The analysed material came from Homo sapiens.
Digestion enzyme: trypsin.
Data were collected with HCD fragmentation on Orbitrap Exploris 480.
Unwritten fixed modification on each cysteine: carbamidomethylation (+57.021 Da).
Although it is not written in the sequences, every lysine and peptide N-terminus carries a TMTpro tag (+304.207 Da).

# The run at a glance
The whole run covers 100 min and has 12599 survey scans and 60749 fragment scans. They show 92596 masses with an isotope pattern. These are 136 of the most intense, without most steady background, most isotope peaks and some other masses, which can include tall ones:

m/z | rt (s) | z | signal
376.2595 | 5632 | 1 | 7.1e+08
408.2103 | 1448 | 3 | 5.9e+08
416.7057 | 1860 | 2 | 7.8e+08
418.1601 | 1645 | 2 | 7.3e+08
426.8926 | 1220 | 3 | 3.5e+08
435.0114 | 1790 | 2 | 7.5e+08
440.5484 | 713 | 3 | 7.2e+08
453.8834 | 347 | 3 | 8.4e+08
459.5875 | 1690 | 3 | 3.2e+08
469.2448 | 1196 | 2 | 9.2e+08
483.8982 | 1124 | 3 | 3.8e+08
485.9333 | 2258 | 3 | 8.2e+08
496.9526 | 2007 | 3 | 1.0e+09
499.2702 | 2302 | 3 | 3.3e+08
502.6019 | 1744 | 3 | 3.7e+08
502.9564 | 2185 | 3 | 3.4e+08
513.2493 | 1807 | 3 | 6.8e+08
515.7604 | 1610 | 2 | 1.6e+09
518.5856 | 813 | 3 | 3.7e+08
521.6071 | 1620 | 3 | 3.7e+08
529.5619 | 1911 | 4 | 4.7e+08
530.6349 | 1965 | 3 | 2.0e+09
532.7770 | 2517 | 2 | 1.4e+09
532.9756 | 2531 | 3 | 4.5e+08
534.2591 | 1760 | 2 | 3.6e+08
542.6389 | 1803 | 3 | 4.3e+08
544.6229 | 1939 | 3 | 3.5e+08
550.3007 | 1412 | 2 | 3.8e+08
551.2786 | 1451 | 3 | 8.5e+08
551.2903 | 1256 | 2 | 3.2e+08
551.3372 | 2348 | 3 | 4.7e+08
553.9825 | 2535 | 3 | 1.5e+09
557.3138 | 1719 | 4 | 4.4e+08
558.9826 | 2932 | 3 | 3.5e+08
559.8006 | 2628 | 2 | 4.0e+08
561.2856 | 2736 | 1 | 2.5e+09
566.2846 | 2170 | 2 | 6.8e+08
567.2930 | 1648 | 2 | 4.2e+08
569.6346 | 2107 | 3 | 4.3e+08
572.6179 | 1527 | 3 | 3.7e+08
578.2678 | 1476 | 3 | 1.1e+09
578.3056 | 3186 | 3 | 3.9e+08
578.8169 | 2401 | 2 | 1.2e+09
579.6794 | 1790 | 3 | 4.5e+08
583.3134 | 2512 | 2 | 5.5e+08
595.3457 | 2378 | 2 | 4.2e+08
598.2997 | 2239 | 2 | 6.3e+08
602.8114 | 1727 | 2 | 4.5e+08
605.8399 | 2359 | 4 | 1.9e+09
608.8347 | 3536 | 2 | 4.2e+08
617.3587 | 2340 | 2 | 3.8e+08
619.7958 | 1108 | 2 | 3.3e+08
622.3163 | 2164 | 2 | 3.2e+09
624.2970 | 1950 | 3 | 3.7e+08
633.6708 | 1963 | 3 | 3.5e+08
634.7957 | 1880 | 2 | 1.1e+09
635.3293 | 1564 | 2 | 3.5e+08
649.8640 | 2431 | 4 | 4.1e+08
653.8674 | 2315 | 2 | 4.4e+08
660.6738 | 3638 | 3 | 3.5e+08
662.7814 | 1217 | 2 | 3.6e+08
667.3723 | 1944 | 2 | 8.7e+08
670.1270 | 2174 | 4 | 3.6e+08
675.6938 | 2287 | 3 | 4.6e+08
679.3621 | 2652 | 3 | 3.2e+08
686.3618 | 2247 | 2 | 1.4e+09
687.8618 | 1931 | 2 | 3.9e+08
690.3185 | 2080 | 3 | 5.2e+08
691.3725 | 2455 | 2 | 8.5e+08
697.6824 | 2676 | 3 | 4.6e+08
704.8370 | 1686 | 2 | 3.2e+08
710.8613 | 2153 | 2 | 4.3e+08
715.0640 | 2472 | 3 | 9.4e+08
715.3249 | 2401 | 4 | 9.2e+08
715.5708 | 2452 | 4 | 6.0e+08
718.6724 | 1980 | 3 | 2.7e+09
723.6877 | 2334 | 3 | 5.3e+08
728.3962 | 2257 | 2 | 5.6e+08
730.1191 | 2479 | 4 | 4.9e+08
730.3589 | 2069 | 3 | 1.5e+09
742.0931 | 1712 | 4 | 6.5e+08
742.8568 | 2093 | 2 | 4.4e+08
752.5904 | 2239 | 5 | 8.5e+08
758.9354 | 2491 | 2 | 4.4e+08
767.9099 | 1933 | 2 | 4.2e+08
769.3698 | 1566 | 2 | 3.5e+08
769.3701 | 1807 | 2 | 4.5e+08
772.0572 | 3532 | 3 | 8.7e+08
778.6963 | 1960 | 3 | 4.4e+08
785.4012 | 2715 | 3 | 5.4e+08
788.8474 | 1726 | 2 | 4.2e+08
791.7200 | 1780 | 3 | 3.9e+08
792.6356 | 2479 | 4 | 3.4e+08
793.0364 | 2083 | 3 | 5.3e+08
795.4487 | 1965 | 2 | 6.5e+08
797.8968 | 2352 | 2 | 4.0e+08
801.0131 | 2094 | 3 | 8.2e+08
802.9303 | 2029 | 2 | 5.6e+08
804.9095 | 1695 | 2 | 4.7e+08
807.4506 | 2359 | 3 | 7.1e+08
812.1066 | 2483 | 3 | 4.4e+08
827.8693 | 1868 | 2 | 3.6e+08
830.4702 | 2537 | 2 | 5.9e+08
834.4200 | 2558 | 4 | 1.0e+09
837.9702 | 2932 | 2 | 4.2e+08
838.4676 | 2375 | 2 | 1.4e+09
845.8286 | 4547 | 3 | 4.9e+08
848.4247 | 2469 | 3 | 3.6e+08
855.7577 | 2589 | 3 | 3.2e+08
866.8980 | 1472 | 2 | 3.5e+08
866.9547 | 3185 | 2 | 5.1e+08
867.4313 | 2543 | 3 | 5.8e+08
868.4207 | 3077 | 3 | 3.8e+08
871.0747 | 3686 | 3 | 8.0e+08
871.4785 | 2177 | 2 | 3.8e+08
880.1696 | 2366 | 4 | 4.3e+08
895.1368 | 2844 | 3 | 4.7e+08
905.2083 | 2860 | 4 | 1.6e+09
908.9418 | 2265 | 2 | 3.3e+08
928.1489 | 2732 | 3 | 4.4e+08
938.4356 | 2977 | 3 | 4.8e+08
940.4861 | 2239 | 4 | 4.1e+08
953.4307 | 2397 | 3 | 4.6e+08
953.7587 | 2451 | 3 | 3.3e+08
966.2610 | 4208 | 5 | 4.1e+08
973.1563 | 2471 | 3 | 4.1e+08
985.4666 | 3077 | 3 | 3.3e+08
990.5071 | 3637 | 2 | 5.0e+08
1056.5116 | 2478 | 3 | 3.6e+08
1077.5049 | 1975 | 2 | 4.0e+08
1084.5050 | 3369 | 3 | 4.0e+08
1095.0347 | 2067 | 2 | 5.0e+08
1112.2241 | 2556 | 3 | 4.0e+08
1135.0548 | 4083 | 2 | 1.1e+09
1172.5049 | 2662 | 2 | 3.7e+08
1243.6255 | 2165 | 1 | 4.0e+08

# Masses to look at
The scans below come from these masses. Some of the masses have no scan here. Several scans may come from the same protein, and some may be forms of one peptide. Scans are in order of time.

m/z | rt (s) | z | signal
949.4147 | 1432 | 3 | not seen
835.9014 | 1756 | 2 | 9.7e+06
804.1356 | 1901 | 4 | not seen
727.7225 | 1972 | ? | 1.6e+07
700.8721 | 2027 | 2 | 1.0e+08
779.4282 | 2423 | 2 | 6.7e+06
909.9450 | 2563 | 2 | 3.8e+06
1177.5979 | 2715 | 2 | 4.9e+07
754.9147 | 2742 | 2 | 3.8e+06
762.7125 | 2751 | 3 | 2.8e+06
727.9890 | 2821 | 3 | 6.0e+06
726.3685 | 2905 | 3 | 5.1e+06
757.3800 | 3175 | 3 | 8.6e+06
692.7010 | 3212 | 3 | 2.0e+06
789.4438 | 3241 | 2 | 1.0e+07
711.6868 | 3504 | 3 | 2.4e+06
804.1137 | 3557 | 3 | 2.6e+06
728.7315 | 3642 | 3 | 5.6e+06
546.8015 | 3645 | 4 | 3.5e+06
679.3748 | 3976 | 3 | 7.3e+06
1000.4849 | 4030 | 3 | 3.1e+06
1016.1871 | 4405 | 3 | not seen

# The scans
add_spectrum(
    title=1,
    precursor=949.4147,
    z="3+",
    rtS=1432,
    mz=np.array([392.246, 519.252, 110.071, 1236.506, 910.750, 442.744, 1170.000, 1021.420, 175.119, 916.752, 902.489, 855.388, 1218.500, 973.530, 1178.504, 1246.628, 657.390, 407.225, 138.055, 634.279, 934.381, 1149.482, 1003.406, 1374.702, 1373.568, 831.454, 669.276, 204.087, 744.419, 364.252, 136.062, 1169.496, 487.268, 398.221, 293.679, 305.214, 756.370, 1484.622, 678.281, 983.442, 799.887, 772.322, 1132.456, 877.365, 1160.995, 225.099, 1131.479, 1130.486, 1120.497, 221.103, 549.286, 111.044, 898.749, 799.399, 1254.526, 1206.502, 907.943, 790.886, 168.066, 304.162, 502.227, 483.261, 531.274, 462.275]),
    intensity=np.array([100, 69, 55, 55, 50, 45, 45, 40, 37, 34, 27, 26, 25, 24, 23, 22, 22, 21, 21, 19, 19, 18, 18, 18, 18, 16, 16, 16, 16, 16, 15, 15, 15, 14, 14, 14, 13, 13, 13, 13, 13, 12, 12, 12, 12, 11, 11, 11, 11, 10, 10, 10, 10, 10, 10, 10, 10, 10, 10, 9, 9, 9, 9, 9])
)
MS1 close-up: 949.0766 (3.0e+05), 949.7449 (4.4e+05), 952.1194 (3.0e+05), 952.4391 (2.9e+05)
Ion assignments: y1 +R 175.119, y2 +E 304.162, y4 +NT 519.252, y5 +D 634.279, b1 +S 392.246, b4 +PPA 657.390, b5 +S 744.419, b6 +S 831.454, b7 +A 902.489, b8 +A 973.530, b11 +SAD 1246.628, b13 2+ +QH 756.370, b14 2+ +S 799.887, y4-NH3 502.227, y8-H3PO4 877.365, y9-H3PO4 934.381, y10-H3PO4 1021.420, y11-H3PO4 1149.482, y12-H3PO4 1236.506, y13-H3PO4 1373.568, y24-H3PO4 2+ 1178.504, y24-H2O 2+ 1218.500, b14-H2O 2+ 790.886, a1 364.252, int(HS) 225.099, Imm-H 110.071, cleaved tag 305.214
Peptide: SPPASSAASADQHSQSGSSS(+79.97)DNTER isolated at M+1
Assignment confidence: low
Runners-up: SPPASSAASADQHSQSGSS(+79.97)SDNTER isolated at M+1 [very low]; SPPASSAASADQHSQSGS(+79.97)SSDNTER isolated at M+1 [very low]

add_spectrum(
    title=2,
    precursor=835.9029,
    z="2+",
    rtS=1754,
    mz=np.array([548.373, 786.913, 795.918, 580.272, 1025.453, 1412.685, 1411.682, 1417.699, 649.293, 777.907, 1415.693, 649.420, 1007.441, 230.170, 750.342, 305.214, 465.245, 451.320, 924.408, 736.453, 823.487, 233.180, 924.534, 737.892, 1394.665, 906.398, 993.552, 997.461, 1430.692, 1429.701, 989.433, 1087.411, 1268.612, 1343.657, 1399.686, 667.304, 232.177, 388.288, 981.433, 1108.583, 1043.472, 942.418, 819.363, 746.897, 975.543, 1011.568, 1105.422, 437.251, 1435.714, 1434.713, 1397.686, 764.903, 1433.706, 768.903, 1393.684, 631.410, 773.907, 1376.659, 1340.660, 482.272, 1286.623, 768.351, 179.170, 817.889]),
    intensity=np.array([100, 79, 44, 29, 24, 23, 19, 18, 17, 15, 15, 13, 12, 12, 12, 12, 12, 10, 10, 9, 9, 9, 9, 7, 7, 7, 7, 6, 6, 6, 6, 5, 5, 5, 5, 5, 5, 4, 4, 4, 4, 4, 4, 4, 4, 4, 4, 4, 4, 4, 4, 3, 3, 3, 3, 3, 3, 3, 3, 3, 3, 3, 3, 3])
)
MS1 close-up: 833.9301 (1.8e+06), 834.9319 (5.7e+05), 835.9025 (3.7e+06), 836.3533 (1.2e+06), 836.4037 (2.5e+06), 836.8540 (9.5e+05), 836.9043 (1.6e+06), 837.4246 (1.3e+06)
Ion assignments: y1 +K 451.320, y2 +P 548.373, y3 +T 649.420, y4 +S 736.453, y5 +S 823.487, y6 +T 924.534, b1 +C 465.245, b2 +D 580.272, y3-H2O 631.410, y7-H3PO4 993.552, y8-H3PO4 1108.583, b3-H3PO4 649.293, b4-H3PO4 750.342, b6-H3PO4 924.408, b7-H3PO4 1025.453, b7-H2O 1105.422, a1 437.251, precursor-H3PO4 2+ 786.913, cleaved tag 305.214
Peptide: CDS(+79.97)TSSTPK
Assignment confidence: moderate
Runners-up: CDST(+79.97)SSTPK [very low]; CDSTS(+79.97)STPK [very low]

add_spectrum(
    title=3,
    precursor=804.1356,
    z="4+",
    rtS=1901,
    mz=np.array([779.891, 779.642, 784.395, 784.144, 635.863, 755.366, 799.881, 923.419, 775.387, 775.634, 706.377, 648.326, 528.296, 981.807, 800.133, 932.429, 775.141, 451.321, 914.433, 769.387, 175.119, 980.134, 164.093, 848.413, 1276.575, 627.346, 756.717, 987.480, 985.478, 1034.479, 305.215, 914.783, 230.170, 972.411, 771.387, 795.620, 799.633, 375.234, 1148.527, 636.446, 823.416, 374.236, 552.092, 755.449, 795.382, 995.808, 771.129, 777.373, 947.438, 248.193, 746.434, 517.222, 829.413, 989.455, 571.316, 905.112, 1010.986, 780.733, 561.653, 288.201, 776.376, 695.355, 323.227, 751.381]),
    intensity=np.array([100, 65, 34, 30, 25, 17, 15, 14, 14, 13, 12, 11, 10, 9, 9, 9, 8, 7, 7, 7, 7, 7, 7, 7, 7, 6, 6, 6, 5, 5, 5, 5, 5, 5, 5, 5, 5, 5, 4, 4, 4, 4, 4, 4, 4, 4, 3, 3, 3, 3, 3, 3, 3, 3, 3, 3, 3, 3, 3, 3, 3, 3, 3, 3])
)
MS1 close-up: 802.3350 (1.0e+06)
Ion assignments: y1 +R 175.119, y3 +LS 375.234, y6 +SGE 648.326, y7 +E 777.373, y8 +A 848.413, y10 +GE 1034.479, y11 +N 1148.527, y13 +GA 1276.575, y18 2+ 972.411, b9 2+ 635.863, y18-H3PO4 2+ 923.419, b9-NH3 2+ 627.346, precursor-H3PO4 4+ 779.642, precursor-H2O 4+ 799.633, precursor-NH3 4+ 799.881, cleaved tag 305.215, precursor-H3PO4 4+ isotope 779.891, precursor-NH3 4+ isotope 800.133
Peptide: RRPGAALEDSRS(+79.97)QEGANGEAESGELSR
Assignment confidence: low
Runners-up: RRPGAALEDS(+79.97)RSQEGANGEAESGELSR [very low]

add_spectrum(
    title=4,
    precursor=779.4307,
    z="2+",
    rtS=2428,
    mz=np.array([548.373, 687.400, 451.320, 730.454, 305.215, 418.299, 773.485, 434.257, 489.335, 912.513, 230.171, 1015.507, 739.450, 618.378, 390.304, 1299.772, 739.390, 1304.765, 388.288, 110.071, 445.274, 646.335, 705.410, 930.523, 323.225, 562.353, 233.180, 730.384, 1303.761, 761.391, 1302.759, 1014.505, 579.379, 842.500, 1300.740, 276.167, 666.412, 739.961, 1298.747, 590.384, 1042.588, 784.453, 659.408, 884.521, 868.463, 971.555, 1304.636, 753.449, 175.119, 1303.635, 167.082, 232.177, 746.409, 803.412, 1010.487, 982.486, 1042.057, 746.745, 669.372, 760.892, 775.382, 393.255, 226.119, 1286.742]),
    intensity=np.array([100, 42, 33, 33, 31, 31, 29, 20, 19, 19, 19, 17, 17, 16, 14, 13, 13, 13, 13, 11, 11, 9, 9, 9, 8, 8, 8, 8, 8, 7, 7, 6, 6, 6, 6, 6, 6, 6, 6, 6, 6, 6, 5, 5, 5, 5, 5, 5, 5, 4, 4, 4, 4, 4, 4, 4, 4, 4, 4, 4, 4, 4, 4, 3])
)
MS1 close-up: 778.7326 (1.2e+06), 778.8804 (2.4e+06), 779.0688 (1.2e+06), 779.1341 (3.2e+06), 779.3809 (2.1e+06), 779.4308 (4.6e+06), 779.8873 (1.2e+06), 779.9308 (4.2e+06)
Ion assignments: y1 +K 451.320, y2 +P 548.373, y4 +PQ 773.485, b1 +L 418.299, b2 +A 489.335, b3 +E 618.378, b6 +S(+79.97)PQ 1010.487, y3-NH3 659.408, y5-H3PO4 842.500, y6-H3PO4 971.555, y7-H3PO4 1042.588, b4-H3PO4 687.400, b5-H3PO4 784.453, b6-H3PO4 912.513, a1 390.304, a3 590.384, int(PQ) 226.119, cleaved tag 305.215
Peptide: LAES(+79.97)PQPK
Assignment confidence: very high

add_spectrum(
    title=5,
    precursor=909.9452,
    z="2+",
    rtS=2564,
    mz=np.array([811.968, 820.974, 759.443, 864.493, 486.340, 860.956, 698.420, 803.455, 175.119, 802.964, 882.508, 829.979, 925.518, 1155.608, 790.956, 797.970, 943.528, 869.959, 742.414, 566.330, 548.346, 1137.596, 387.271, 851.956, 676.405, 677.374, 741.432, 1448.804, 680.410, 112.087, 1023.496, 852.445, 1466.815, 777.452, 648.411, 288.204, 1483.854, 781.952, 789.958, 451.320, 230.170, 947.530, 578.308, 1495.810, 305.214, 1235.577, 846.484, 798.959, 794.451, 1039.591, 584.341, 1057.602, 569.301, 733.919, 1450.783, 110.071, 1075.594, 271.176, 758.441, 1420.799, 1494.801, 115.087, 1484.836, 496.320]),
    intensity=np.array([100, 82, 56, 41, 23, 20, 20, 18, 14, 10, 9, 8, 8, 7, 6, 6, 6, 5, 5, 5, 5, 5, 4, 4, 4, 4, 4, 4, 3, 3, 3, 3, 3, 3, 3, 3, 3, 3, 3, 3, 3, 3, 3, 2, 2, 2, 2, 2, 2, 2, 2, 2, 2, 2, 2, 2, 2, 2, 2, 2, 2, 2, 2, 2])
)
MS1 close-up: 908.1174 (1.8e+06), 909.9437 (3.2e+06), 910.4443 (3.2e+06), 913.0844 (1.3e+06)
Ion assignments: y1 +R 175.119, y2 +L 288.204, y3 +V 387.271, y4 +V 486.340, y6 +PD 698.420, b2 +SR 548.346, b3 +Q 676.405, y2-NH3 271.176, y5-NH3 584.341, y6-H2O 680.410, y8-H3PO4 864.493, b4-H3PO4 759.443, b6-H3PO4 1023.496, b8-H3PO4 1235.577, a3 648.411, precursor-H3PO4 2+ 860.956, Imm-R-NH3 112.087, cleaved tag 305.214
Peptide: SRQT(+79.97)PS(+79.97)PDVVLR
Assignment confidence: very high

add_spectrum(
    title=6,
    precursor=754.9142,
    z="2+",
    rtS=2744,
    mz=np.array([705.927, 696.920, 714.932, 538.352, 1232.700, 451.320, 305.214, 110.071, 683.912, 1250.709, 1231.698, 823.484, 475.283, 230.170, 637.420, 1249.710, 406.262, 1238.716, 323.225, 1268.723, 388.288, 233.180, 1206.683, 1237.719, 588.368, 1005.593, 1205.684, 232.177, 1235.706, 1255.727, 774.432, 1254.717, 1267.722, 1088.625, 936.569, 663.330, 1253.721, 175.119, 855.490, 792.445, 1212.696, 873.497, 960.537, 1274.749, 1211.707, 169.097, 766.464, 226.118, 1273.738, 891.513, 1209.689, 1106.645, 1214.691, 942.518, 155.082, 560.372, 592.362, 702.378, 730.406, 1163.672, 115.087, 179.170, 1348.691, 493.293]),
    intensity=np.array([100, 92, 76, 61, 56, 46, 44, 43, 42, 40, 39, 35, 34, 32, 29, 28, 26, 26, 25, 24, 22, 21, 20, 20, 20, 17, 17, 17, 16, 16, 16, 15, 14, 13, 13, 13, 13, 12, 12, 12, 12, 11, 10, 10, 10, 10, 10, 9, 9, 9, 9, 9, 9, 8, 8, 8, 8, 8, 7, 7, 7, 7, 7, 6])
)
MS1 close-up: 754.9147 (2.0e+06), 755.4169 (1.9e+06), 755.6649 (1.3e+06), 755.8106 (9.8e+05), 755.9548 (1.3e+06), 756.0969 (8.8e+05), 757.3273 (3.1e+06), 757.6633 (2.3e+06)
Ion assignments: y1 +K 451.320, y2 +S 538.352, y3 +V 637.420, y4 +E 766.464, y5 +G 823.484, y6 +L 936.569, b1 +T 406.262, y7-H3PO4 1005.593, b2-H3PO4 475.283, b3-H3PO4 588.368, b5-H3PO4 774.432, b6-H3PO4 873.497, b7-H3PO4 960.537, precursor-H3PO4 2+ 705.927, cleaved tag 305.214
Peptide: TS(+79.97)LGEVSK
Assignment confidence: very high

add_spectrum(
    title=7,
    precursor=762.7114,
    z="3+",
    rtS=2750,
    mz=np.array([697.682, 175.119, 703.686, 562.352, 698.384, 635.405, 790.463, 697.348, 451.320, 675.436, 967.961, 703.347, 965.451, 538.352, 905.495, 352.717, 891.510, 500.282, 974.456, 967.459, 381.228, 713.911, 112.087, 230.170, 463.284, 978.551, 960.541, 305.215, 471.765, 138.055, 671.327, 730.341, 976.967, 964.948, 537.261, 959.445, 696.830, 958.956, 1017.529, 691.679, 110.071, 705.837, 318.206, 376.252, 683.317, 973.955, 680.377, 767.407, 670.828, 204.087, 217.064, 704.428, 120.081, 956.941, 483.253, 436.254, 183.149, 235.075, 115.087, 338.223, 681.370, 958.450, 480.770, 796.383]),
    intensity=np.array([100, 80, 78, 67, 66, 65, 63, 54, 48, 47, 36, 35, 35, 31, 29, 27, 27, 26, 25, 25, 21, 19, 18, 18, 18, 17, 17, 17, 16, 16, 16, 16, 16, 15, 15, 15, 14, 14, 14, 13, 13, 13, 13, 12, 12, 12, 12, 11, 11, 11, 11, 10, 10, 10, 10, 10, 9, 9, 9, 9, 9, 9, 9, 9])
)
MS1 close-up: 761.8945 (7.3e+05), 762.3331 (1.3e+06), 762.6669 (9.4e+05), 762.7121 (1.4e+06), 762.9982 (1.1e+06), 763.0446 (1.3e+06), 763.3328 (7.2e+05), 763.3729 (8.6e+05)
Ion assignments: y1 +K 451.320, y2 +S 538.352, y3 +P 635.405, y3 2+ 318.206, b1 +A 376.252, b2 +S 463.284, b3 +V 562.352, b4 +L 675.436, b5 +D 790.463, b6 +T 891.510, b7 +S 978.551, y4-H3PO4 704.428, y4-H3PO4 2+ 352.717, y5-H3PO4 2+ 381.228, y7-H3PO4 905.495, b7-H2O 960.541, cleaved tag 305.215
Peptide: ASVLDTSM(+15.99)SAGSGS(+79.97)PSK
Assignment confidence: very high

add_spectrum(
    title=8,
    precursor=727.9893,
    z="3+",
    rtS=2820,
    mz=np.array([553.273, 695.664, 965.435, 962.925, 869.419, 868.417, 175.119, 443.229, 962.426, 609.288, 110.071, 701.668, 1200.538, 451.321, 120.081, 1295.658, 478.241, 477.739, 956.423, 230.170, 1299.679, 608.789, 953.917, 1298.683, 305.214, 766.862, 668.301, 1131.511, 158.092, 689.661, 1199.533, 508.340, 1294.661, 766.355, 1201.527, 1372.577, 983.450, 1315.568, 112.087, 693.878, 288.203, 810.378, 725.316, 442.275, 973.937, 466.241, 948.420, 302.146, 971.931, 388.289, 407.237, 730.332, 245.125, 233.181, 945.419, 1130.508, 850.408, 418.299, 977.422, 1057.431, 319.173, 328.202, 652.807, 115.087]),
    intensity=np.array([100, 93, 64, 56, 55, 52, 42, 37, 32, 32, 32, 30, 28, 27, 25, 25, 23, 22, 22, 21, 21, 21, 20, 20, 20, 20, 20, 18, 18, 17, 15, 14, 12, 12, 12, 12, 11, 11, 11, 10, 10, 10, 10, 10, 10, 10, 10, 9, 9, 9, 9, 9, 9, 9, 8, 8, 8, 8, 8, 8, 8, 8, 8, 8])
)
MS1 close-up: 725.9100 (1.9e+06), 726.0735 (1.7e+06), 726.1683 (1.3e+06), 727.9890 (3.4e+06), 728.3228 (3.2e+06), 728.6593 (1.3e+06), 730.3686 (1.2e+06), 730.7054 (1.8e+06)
Ion assignments: y1 +R 175.119, y3 +GS 319.173, y4 +F 466.241, y5 +S 553.273, y6 +D 668.301, y8 +SL 868.417, y9 +D 983.450, y10 +F 1130.508, b1 +H 442.275, b3 2+ +GR 328.202, b5 2+ +DD 443.229, y1-NH3 158.092, y2-NH3 245.125, y3-NH3 302.146, y8-H2O 850.408, y9-H2O 965.435, b6-H3PO4 2+ 477.739, b8-H3PO4 2+ 608.789, b11-H3PO4 2+ 766.355, Imm-H 110.071, Imm-R-NH3 112.087, Imm-F 120.081, cleaved tag 305.214, b6-H3PO4 2+ isotope 478.241, b11-H3PO4 2+ isotope 766.862, y8 isotope 869.419
Peptide: HGRDDS(+79.97)FDSLDSFGSR
Assignment confidence: very high

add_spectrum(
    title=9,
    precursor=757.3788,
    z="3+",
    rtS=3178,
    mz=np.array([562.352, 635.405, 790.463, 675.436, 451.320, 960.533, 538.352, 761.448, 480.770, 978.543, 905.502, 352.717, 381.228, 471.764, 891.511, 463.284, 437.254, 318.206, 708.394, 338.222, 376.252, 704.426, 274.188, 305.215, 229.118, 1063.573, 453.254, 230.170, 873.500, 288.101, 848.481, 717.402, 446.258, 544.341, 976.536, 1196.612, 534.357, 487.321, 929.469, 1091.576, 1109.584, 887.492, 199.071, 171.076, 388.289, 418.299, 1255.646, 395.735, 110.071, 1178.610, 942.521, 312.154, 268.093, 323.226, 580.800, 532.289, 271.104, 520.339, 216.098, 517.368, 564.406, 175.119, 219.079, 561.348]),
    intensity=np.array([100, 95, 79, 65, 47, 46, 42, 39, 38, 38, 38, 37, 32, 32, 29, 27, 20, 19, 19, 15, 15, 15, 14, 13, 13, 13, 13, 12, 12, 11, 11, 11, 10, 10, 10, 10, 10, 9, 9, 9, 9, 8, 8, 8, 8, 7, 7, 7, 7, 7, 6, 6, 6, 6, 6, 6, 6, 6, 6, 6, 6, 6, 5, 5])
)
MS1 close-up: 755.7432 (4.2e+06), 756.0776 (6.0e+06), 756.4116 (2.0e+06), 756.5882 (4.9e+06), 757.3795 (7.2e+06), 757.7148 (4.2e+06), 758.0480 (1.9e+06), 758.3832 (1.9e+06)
Compared with scan 7, this peptide measures about 16.00 Da lighter. The peaks in common include scan 7's b4, b5, b6, b7, y1, y2, y3 and y3 2+.
Ion assignments: y1 +K 451.320, y2 +S 538.352, y3 +P 635.405, y3 2+ 318.206, b1 +A 376.252, b2 +S 463.284, b3 +V 562.352, b4 +L 675.436, b5 +D 790.463, b6 +T 891.511, b7 +S 978.543, b8 +M 1109.584, b9 +S 1196.612, y2-H2O 520.339, y4-H3PO4 704.426, y4-H3PO4 2+ 352.717, y5-H3PO4 761.448, y5-H3PO4 2+ 381.228, y6-H3PO4 848.481, y7-H3PO4 905.502, y7-H3PO4 2+ 453.254, y8-H3PO4 976.536, y9-H3PO4 1063.573, y9-H3PO4 2+ 532.289, b3-H2O 544.341, b6-H2O 873.500, b7-H2O 960.533, b8-H2O 1091.576, b9-H2O 1178.610, a3 534.357, int(SAG) 216.098, int(SM) 219.079, int(LD) 229.118, cleaved tag 305.215
Peptide: ASVLDTSMSAGSGS(+79.97)PSK
Assignment confidence: very high

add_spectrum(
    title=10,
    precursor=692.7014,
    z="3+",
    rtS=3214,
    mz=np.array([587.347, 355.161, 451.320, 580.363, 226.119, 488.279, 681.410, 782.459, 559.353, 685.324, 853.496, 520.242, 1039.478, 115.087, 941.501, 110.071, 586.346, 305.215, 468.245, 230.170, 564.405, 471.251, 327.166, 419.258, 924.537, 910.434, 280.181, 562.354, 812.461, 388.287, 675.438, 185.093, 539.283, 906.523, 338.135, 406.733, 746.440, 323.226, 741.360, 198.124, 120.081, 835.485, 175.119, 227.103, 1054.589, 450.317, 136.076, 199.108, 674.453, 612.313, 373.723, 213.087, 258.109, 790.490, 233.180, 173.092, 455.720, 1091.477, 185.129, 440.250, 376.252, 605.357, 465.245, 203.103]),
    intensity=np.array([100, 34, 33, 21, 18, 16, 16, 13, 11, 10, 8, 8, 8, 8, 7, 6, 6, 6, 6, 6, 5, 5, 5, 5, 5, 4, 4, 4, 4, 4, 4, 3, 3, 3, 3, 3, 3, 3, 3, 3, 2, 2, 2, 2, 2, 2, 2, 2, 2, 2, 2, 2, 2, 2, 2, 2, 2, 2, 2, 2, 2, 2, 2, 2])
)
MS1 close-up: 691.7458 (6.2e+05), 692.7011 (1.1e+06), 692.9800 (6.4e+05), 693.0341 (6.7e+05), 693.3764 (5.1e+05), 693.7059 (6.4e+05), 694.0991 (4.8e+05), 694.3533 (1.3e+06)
Ion assignments: y1 +K 451.320, y2 +E 580.363, y3 +T 681.410, y4 +T 782.459, y5 +A 853.496, y6 +A 924.537, b1 +N 419.258, b3 +S(+79.97)V 685.324, b5 +PQ 910.434, b6 +E 1039.478, y2-H2O 562.354, y5-H2O 835.485, y6-H2O 906.523, b2-H3PO4 488.279, b3-H3PO4 587.347, b5-H3PO4 812.461, b6-H3PO4 941.501, b7-H3PO4 1054.589, int(AT) 173.092, int(TT-H2O) 185.093, int(LA) 185.129, int(PQ-CO) 198.124, int(TT) 203.103, int(PQ) 226.119, int(QE) 258.109, int(PQE) 355.161, int(PQEL) 468.245, int(PQELA) 539.283, cleaved tag 305.215
Peptide: NS(+79.97)VPQELAATTEK
Assignment confidence: very high

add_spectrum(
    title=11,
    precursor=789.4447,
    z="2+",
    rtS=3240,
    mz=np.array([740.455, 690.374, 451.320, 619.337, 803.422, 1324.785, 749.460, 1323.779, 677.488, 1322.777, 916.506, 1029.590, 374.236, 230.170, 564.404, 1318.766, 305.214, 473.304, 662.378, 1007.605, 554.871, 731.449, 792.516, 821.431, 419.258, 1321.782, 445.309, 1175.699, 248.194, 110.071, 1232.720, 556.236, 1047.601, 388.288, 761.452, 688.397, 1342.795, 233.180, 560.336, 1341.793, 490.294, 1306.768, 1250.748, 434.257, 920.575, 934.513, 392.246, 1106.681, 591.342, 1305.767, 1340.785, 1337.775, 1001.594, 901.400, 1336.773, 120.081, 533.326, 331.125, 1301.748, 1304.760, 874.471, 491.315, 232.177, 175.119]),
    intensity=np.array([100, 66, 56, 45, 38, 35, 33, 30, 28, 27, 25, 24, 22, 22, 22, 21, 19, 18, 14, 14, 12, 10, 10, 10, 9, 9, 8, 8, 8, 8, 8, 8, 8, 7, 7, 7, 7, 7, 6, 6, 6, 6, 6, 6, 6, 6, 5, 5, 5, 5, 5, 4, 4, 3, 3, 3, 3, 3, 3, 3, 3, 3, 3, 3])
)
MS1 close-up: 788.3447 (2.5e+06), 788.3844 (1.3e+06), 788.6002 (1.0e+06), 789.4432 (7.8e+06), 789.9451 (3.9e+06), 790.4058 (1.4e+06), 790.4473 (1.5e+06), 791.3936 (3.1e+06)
Ion assignments: y1 +K 451.320, y2 +I 564.404, y3 +L 677.488, y4 +D 792.516, y5 +Q 920.575, y6 +S 1007.605, y7 +V 1106.681, b5 901.400, b2-H3PO4 473.304, b3-H3PO4 560.336, b4-H3PO4 688.397, b5-H3PO4 803.422, b6-H3PO4 916.506, b7-H3PO4 1029.590, precursor-H3PO4 2+ 740.455, int(SQD) 331.125, cleaved tag 305.214
Peptide: S(+79.97)VSQDLIK
Assignment confidence: high
Runners-up: SVS(+79.97)QDLIK [very low]

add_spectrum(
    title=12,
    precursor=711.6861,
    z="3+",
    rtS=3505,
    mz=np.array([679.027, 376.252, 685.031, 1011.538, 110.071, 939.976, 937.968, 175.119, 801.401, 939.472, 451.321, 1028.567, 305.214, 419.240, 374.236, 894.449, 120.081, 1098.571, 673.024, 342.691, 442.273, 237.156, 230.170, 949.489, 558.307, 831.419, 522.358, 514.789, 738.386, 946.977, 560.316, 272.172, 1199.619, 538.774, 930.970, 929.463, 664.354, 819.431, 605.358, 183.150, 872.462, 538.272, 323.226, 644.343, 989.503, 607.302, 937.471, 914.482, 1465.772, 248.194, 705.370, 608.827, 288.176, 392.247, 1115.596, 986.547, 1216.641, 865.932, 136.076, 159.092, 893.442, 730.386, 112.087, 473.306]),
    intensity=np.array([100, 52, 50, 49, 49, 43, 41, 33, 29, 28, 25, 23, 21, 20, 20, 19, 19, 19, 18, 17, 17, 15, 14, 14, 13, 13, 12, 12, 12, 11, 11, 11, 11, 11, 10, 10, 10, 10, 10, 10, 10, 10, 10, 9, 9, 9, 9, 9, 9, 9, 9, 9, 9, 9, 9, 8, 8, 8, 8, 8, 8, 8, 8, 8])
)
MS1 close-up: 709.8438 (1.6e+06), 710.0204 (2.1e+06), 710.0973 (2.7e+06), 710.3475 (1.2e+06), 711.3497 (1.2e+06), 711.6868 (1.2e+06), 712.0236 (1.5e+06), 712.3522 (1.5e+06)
Ion assignments: y1 +R 175.119, y3 +PF 419.240, y4 2+ +R 288.176, y9 1028.567, y9 2+ 514.789, y10 +S 1115.596, y10 2+ 558.307, y11 +T 1216.641, y11 2+ 608.827, y12 2+ +A 644.343, y14 2+ +ST 738.386, y15 2+ +W 831.419, y7-NH3 801.401, y8-NH3 914.482, y9-NH3 1011.538, y10-NH3 1098.571, y11-NH3 1199.619, b2-H3PO4 560.316, b5-H3PO4 819.431, b15-H3PO4 2+ 930.970, precursor-H3PO4 3+ 679.027, Imm-R-NH3 112.087, Imm-F 120.081, Imm-W 159.092, cleaved tag 305.214
Peptide: S(+79.97)WSTATSPLGGERPFR
Assignment confidence: moderate
Runners-up: SWS(+79.97)TATSPLGGERPFR [very low]

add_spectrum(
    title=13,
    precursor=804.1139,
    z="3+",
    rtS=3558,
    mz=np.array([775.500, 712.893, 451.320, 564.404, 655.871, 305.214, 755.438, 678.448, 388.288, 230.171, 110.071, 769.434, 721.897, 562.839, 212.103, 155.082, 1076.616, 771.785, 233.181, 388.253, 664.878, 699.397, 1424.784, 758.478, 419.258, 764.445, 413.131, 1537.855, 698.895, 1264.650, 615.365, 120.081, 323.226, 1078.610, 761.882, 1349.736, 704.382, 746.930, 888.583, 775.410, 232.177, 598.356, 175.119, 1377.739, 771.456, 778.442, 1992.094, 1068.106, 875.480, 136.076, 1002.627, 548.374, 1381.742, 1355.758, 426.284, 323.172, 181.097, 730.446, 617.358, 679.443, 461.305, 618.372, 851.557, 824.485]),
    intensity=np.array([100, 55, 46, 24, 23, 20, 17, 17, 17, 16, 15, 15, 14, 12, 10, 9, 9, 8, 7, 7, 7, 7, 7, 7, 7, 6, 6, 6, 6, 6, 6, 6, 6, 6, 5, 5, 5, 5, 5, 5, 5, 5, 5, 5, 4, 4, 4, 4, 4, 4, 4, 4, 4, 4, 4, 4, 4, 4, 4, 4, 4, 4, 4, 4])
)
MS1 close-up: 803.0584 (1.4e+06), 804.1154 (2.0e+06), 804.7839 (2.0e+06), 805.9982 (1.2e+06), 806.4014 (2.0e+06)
Ion assignments: y1 +K 451.320, y2 +L 564.404, y3 +N 678.448, y4 +P 775.500, y4 2+ 388.253, y5 +I 888.583, y6 +N 1002.627, y12 1992.094, b1 +N 419.258, b2 +K 851.557, b2 2+ 426.284, b8 2+ 761.882, y4-NH3 758.478, b5-H3PO4 2+ 562.839, b6-H3PO4 2+ 598.356, b7-H3PO4 2+ 655.871, b8-H3PO4 1424.784, b8-H3PO4 2+ 712.893, b9-H3PO4 1537.855, b9-H3PO4 2+ 769.434, precursor-H3PO4 3+ 771.456, int(PN) 212.103, Imm-F 120.081, cleaved tag 305.214, precursor-H3PO4 3+ isotope 771.785
Peptide: NKFGS(+79.97)ADNIPNLK
Assignment confidence: very high

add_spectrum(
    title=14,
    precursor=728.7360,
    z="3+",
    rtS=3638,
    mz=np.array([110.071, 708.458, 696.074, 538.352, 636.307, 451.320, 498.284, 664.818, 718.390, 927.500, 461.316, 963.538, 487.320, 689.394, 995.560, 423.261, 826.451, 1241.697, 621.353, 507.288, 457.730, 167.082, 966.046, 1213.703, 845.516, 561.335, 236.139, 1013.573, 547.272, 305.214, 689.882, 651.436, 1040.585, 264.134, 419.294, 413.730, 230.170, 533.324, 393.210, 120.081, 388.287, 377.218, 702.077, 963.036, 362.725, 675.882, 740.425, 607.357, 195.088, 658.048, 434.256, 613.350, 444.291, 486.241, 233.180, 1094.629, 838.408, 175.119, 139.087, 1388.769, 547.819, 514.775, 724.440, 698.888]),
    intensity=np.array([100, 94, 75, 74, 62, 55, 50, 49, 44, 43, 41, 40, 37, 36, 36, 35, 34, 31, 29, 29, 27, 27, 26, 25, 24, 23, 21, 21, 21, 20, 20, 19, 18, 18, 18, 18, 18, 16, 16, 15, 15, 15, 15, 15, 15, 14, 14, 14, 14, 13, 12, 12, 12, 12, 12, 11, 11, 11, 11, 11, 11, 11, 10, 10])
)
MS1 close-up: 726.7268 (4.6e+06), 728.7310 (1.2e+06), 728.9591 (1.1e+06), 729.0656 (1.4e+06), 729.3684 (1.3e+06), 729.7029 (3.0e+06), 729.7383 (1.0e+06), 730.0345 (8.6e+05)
Ion assignments: y1 +K 451.320, y2 +S 538.352, y3 +I 651.436, y4 +G 708.458, y5 +H 845.516, y5 2+ 423.261, b1 +R 461.316, b7 2+ 547.272, b4-H3PO4 724.440, b4-H3PO4 2+ 362.725, b7-H3PO4 995.560, b7-H3PO4 2+ 498.284, b8-H3PO4 1094.629, b8-H3PO4 2+ 547.819, b9-H3PO4 1241.697, b9-H3PO4 2+ 621.353, b10-H3PO4 2+ 689.882, b11-H3PO4 2+ 718.390, precursor-H3PO4 3+ 696.074, int(HG) 195.088, Imm-H 110.071, Imm-F 120.081, cleaved tag 305.214
Peptide: RPPS(+79.97)VGDVFHGISK
Assignment confidence: very high

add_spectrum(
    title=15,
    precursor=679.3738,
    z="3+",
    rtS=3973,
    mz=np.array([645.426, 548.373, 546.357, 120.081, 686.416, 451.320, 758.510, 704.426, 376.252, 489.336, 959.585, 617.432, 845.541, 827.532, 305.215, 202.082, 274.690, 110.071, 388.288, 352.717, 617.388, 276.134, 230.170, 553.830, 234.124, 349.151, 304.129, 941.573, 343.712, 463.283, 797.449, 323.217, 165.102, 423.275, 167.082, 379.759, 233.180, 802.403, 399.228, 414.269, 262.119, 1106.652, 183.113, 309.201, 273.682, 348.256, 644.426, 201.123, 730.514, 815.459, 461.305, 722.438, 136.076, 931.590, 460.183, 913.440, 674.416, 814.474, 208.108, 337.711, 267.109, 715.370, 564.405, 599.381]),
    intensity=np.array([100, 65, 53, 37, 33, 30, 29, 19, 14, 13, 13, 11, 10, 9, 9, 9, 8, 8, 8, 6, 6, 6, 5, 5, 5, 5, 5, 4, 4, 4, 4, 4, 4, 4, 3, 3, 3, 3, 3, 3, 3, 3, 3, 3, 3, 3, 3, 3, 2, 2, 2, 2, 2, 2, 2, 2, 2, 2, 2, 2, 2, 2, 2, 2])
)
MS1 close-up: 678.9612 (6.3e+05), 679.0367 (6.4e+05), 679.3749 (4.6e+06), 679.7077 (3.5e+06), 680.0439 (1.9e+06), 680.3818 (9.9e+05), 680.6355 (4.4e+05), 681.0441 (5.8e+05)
Ion assignments: y1 +K 451.320, y2 +P 548.373, y2 2+ 274.690, y3 +S(+79.97) 715.370, y4 +S 802.403, b1 +A 376.252, b2 +L 489.336, b3 +G 546.357, b4 +V 645.426, b5 +I 758.510, b6 +S 845.541, b7 +N 959.585, b8 +F 1106.652, y3-H3PO4 2+ 309.201, y4-H3PO4 704.426, y4-H3PO4 2+ 352.717, y5-NH3 913.440, b6-H2O 827.532, b7-H2O 941.573, a1 348.256, a4 617.432, a5 730.514, a7 931.590, int(IS-H2O) 183.113, int(IS) 201.123, int(SN) 202.082, int(NF-CO) 234.124, int(NF) 262.119, int(FQ) 276.134, int(SNF) 349.151, Imm-F 120.081, cleaved tag 305.215
Peptide: ALGVISNFQSS(+79.97)PK
Assignment confidence: very high

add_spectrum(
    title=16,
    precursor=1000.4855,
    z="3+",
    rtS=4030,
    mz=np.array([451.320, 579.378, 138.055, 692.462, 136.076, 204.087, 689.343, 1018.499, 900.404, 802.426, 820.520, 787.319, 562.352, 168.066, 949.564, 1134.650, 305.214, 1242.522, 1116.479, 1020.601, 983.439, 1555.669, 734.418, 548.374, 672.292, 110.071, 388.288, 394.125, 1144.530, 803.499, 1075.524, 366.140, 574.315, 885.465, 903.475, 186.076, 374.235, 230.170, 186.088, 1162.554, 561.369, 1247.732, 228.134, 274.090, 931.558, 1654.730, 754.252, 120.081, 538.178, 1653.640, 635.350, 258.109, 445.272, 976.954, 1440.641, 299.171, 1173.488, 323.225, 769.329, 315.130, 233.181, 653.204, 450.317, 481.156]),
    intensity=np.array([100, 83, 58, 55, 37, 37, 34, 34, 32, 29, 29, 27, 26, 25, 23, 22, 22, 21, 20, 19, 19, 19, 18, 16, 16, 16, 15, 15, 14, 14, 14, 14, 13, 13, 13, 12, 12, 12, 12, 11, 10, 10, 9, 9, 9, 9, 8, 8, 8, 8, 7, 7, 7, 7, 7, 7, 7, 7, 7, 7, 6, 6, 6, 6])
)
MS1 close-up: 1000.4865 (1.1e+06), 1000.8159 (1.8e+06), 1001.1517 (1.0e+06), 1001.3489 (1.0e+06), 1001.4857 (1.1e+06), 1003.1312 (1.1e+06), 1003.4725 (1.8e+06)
Ion assignments: y1 +K 451.320, y2 +Q 579.378, y3 +L 692.462, y4 +Q 820.520, y5 +E 949.564, y6 +A 1020.601, y7 +N 1134.650, y8 +L 1247.732, b3 +S(+79.97)AE 672.292, b4 +D 787.319, b5 +L 900.404, b7 +TD 1116.479, b12 1653.640, y2-H2O 561.369, y2-NH3 562.352, y4-NH3 803.499, y5-H2O 931.558, b2-H3PO4 445.272, b3-H3PO4 574.315, b4-H3PO4 689.343, b5-H3PO4 802.426, b6-H3PO4 903.475, b6-H2O 983.439, b7-H3PO4 1018.499, b8-H3PO4 1075.524, b9-H3PO4 1162.554, b9-H2O 1242.522, b11-H3PO4 1440.641, b12-H3PO4 1555.669, b13-H3PO4 1654.730, int(NA) 186.088, int(LN) 228.134, int(EQ) 258.109, int(LNA) 299.171, int(NAE) 315.130, int(YDD) 394.125, int(SYDD) 481.156, Imm-Y 136.076, cleaved tag 305.214
Peptide: S(+79.97)AEDLTDGSYDDVLNAEQLQK
Assignment confidence: very high

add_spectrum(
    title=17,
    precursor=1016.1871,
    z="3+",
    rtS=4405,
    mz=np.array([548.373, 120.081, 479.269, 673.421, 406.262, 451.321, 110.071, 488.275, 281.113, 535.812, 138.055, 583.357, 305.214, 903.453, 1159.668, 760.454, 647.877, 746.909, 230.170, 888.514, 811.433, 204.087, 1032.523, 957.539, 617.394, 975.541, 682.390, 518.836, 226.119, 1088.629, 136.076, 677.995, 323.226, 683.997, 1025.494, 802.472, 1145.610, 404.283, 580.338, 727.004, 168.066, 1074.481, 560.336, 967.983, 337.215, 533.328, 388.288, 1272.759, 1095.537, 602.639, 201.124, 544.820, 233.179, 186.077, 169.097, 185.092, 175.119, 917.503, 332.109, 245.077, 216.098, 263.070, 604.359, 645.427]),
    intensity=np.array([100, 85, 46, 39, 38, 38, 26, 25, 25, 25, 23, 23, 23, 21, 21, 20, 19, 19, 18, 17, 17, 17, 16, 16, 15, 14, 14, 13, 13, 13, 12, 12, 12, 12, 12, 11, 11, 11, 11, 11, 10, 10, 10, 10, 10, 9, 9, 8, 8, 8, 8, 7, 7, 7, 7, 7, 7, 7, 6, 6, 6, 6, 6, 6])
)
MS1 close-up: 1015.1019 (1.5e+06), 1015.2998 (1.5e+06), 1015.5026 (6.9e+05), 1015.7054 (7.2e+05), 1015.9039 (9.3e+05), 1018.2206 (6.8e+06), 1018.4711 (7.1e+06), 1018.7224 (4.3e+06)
Ion assignments: y1 +K 451.321, y2 +P 548.373, b1 +T 406.262, b3 +PG 560.336, b4 +L 673.421, b5 +S 760.454, b6 +Q 888.514, b7 +S 975.541, b8 +L 1088.629, b9 +A 1159.668, b10 +L 1272.759, y3-H3PO4 617.394, y5-H3PO4 802.472, y6-H3PO4 917.503, y7-H3PO4 1032.523, y8-H3PO4 1145.610, b7-H2O 957.539, a4 645.427, int(SDE) 332.109, cleaved tag 305.214
Peptide: TPGLSQSLALSSDEILDDGQS(+79.97)PK
Assignment confidence: very high

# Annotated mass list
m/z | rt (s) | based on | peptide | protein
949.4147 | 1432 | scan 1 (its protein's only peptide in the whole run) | SPPASSAASADQHSQSGSSS(+79.97)DNTER isolated at M+1 (site uncertain) | YAF2 (rests on one peptide)
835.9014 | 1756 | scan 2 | CDS(+79.97)TSSTPK (site uncertain) | RAP1GAP2
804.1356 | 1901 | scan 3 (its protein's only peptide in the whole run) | RRPGAALEDSRS(+79.97)QEGANGEAESGELSR (site uncertain) | RABEP2 (rests on one peptide)
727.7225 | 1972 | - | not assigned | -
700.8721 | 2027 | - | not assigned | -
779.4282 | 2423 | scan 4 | LAES(+79.97)PQPK | FAM193A
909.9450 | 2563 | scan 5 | SRQT(+79.97)PS(+79.97)PDVVLR | LIMCH1
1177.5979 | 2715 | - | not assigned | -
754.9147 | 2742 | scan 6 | TS(+79.97)LGEVSK | PPP1R9A (or a close relative)
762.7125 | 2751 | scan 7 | ASVLDTSM(+15.99)SAGSGS(+79.97)PSK | LIMCH1
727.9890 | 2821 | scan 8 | HGRDDS(+79.97)FDSLDSFGSR | LIMCH1
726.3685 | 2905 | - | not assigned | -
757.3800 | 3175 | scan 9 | ASVLDTSMSAGSGS(+79.97)PSK | LIMCH1
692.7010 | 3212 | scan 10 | NS(+79.97)VPQELAATTEK | LIMCH1
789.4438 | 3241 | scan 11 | S(+79.97)VSQDLIK (site uncertain) | LIMCH1
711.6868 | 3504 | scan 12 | S(+79.97)WSTATSPLGGERPFR (site uncertain) | LIMCH1
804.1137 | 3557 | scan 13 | NKFGS(+79.97)ADNIPNLK | TMCC1
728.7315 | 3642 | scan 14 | RPPS(+79.97)VGDVFHGISK | FAM193A
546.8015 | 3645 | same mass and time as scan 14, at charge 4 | RPPS(+79.97)VGDVFHGISK | FAM193A
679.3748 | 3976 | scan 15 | ALGVISNFQSS(+79.97)PK | TMCC1
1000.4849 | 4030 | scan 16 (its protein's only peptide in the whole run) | S(+79.97)AEDLTDGSYDDVLNAEQLQK | ARMC10 (or a close relative) (rests on one peptide)
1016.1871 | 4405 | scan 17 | TPGLSQSLALSSDEILDDGQS(+79.97)PK | PPP1R9A (or a close relative)

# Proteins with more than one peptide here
- Scans 4 and 14: 2 peptides of Protein FAM193A (FAM193A, P78312). These scans cover residues 639-652 and 1141-1148 of its 1265 residues.
- Scans 5, 7, 8, 9, 10, 11 and 12: 6 peptides of LIM and calponin homology domains-containing protein 1 (LIMCH1, Q9UPQ0). These scans cover residues 196-223, 297-312, 377-384, 510-526 and 620-632 of its 1083 residues.
- Scans 6 and 17: 2 peptides of Isoform 3 of Neurabin-1 (PPP1R9A, Q9ULJ8-3). These scans cover residues 861-868 and 1230-1252 of its 1374 residues. Each could also come from a close relative.
- Scans 13 and 15: 2 peptides of Transmembrane and coiled-coil domains protein 1 (TMCC1, O94876). These scans cover residues 378-390 and 404-416 of its 653 residues.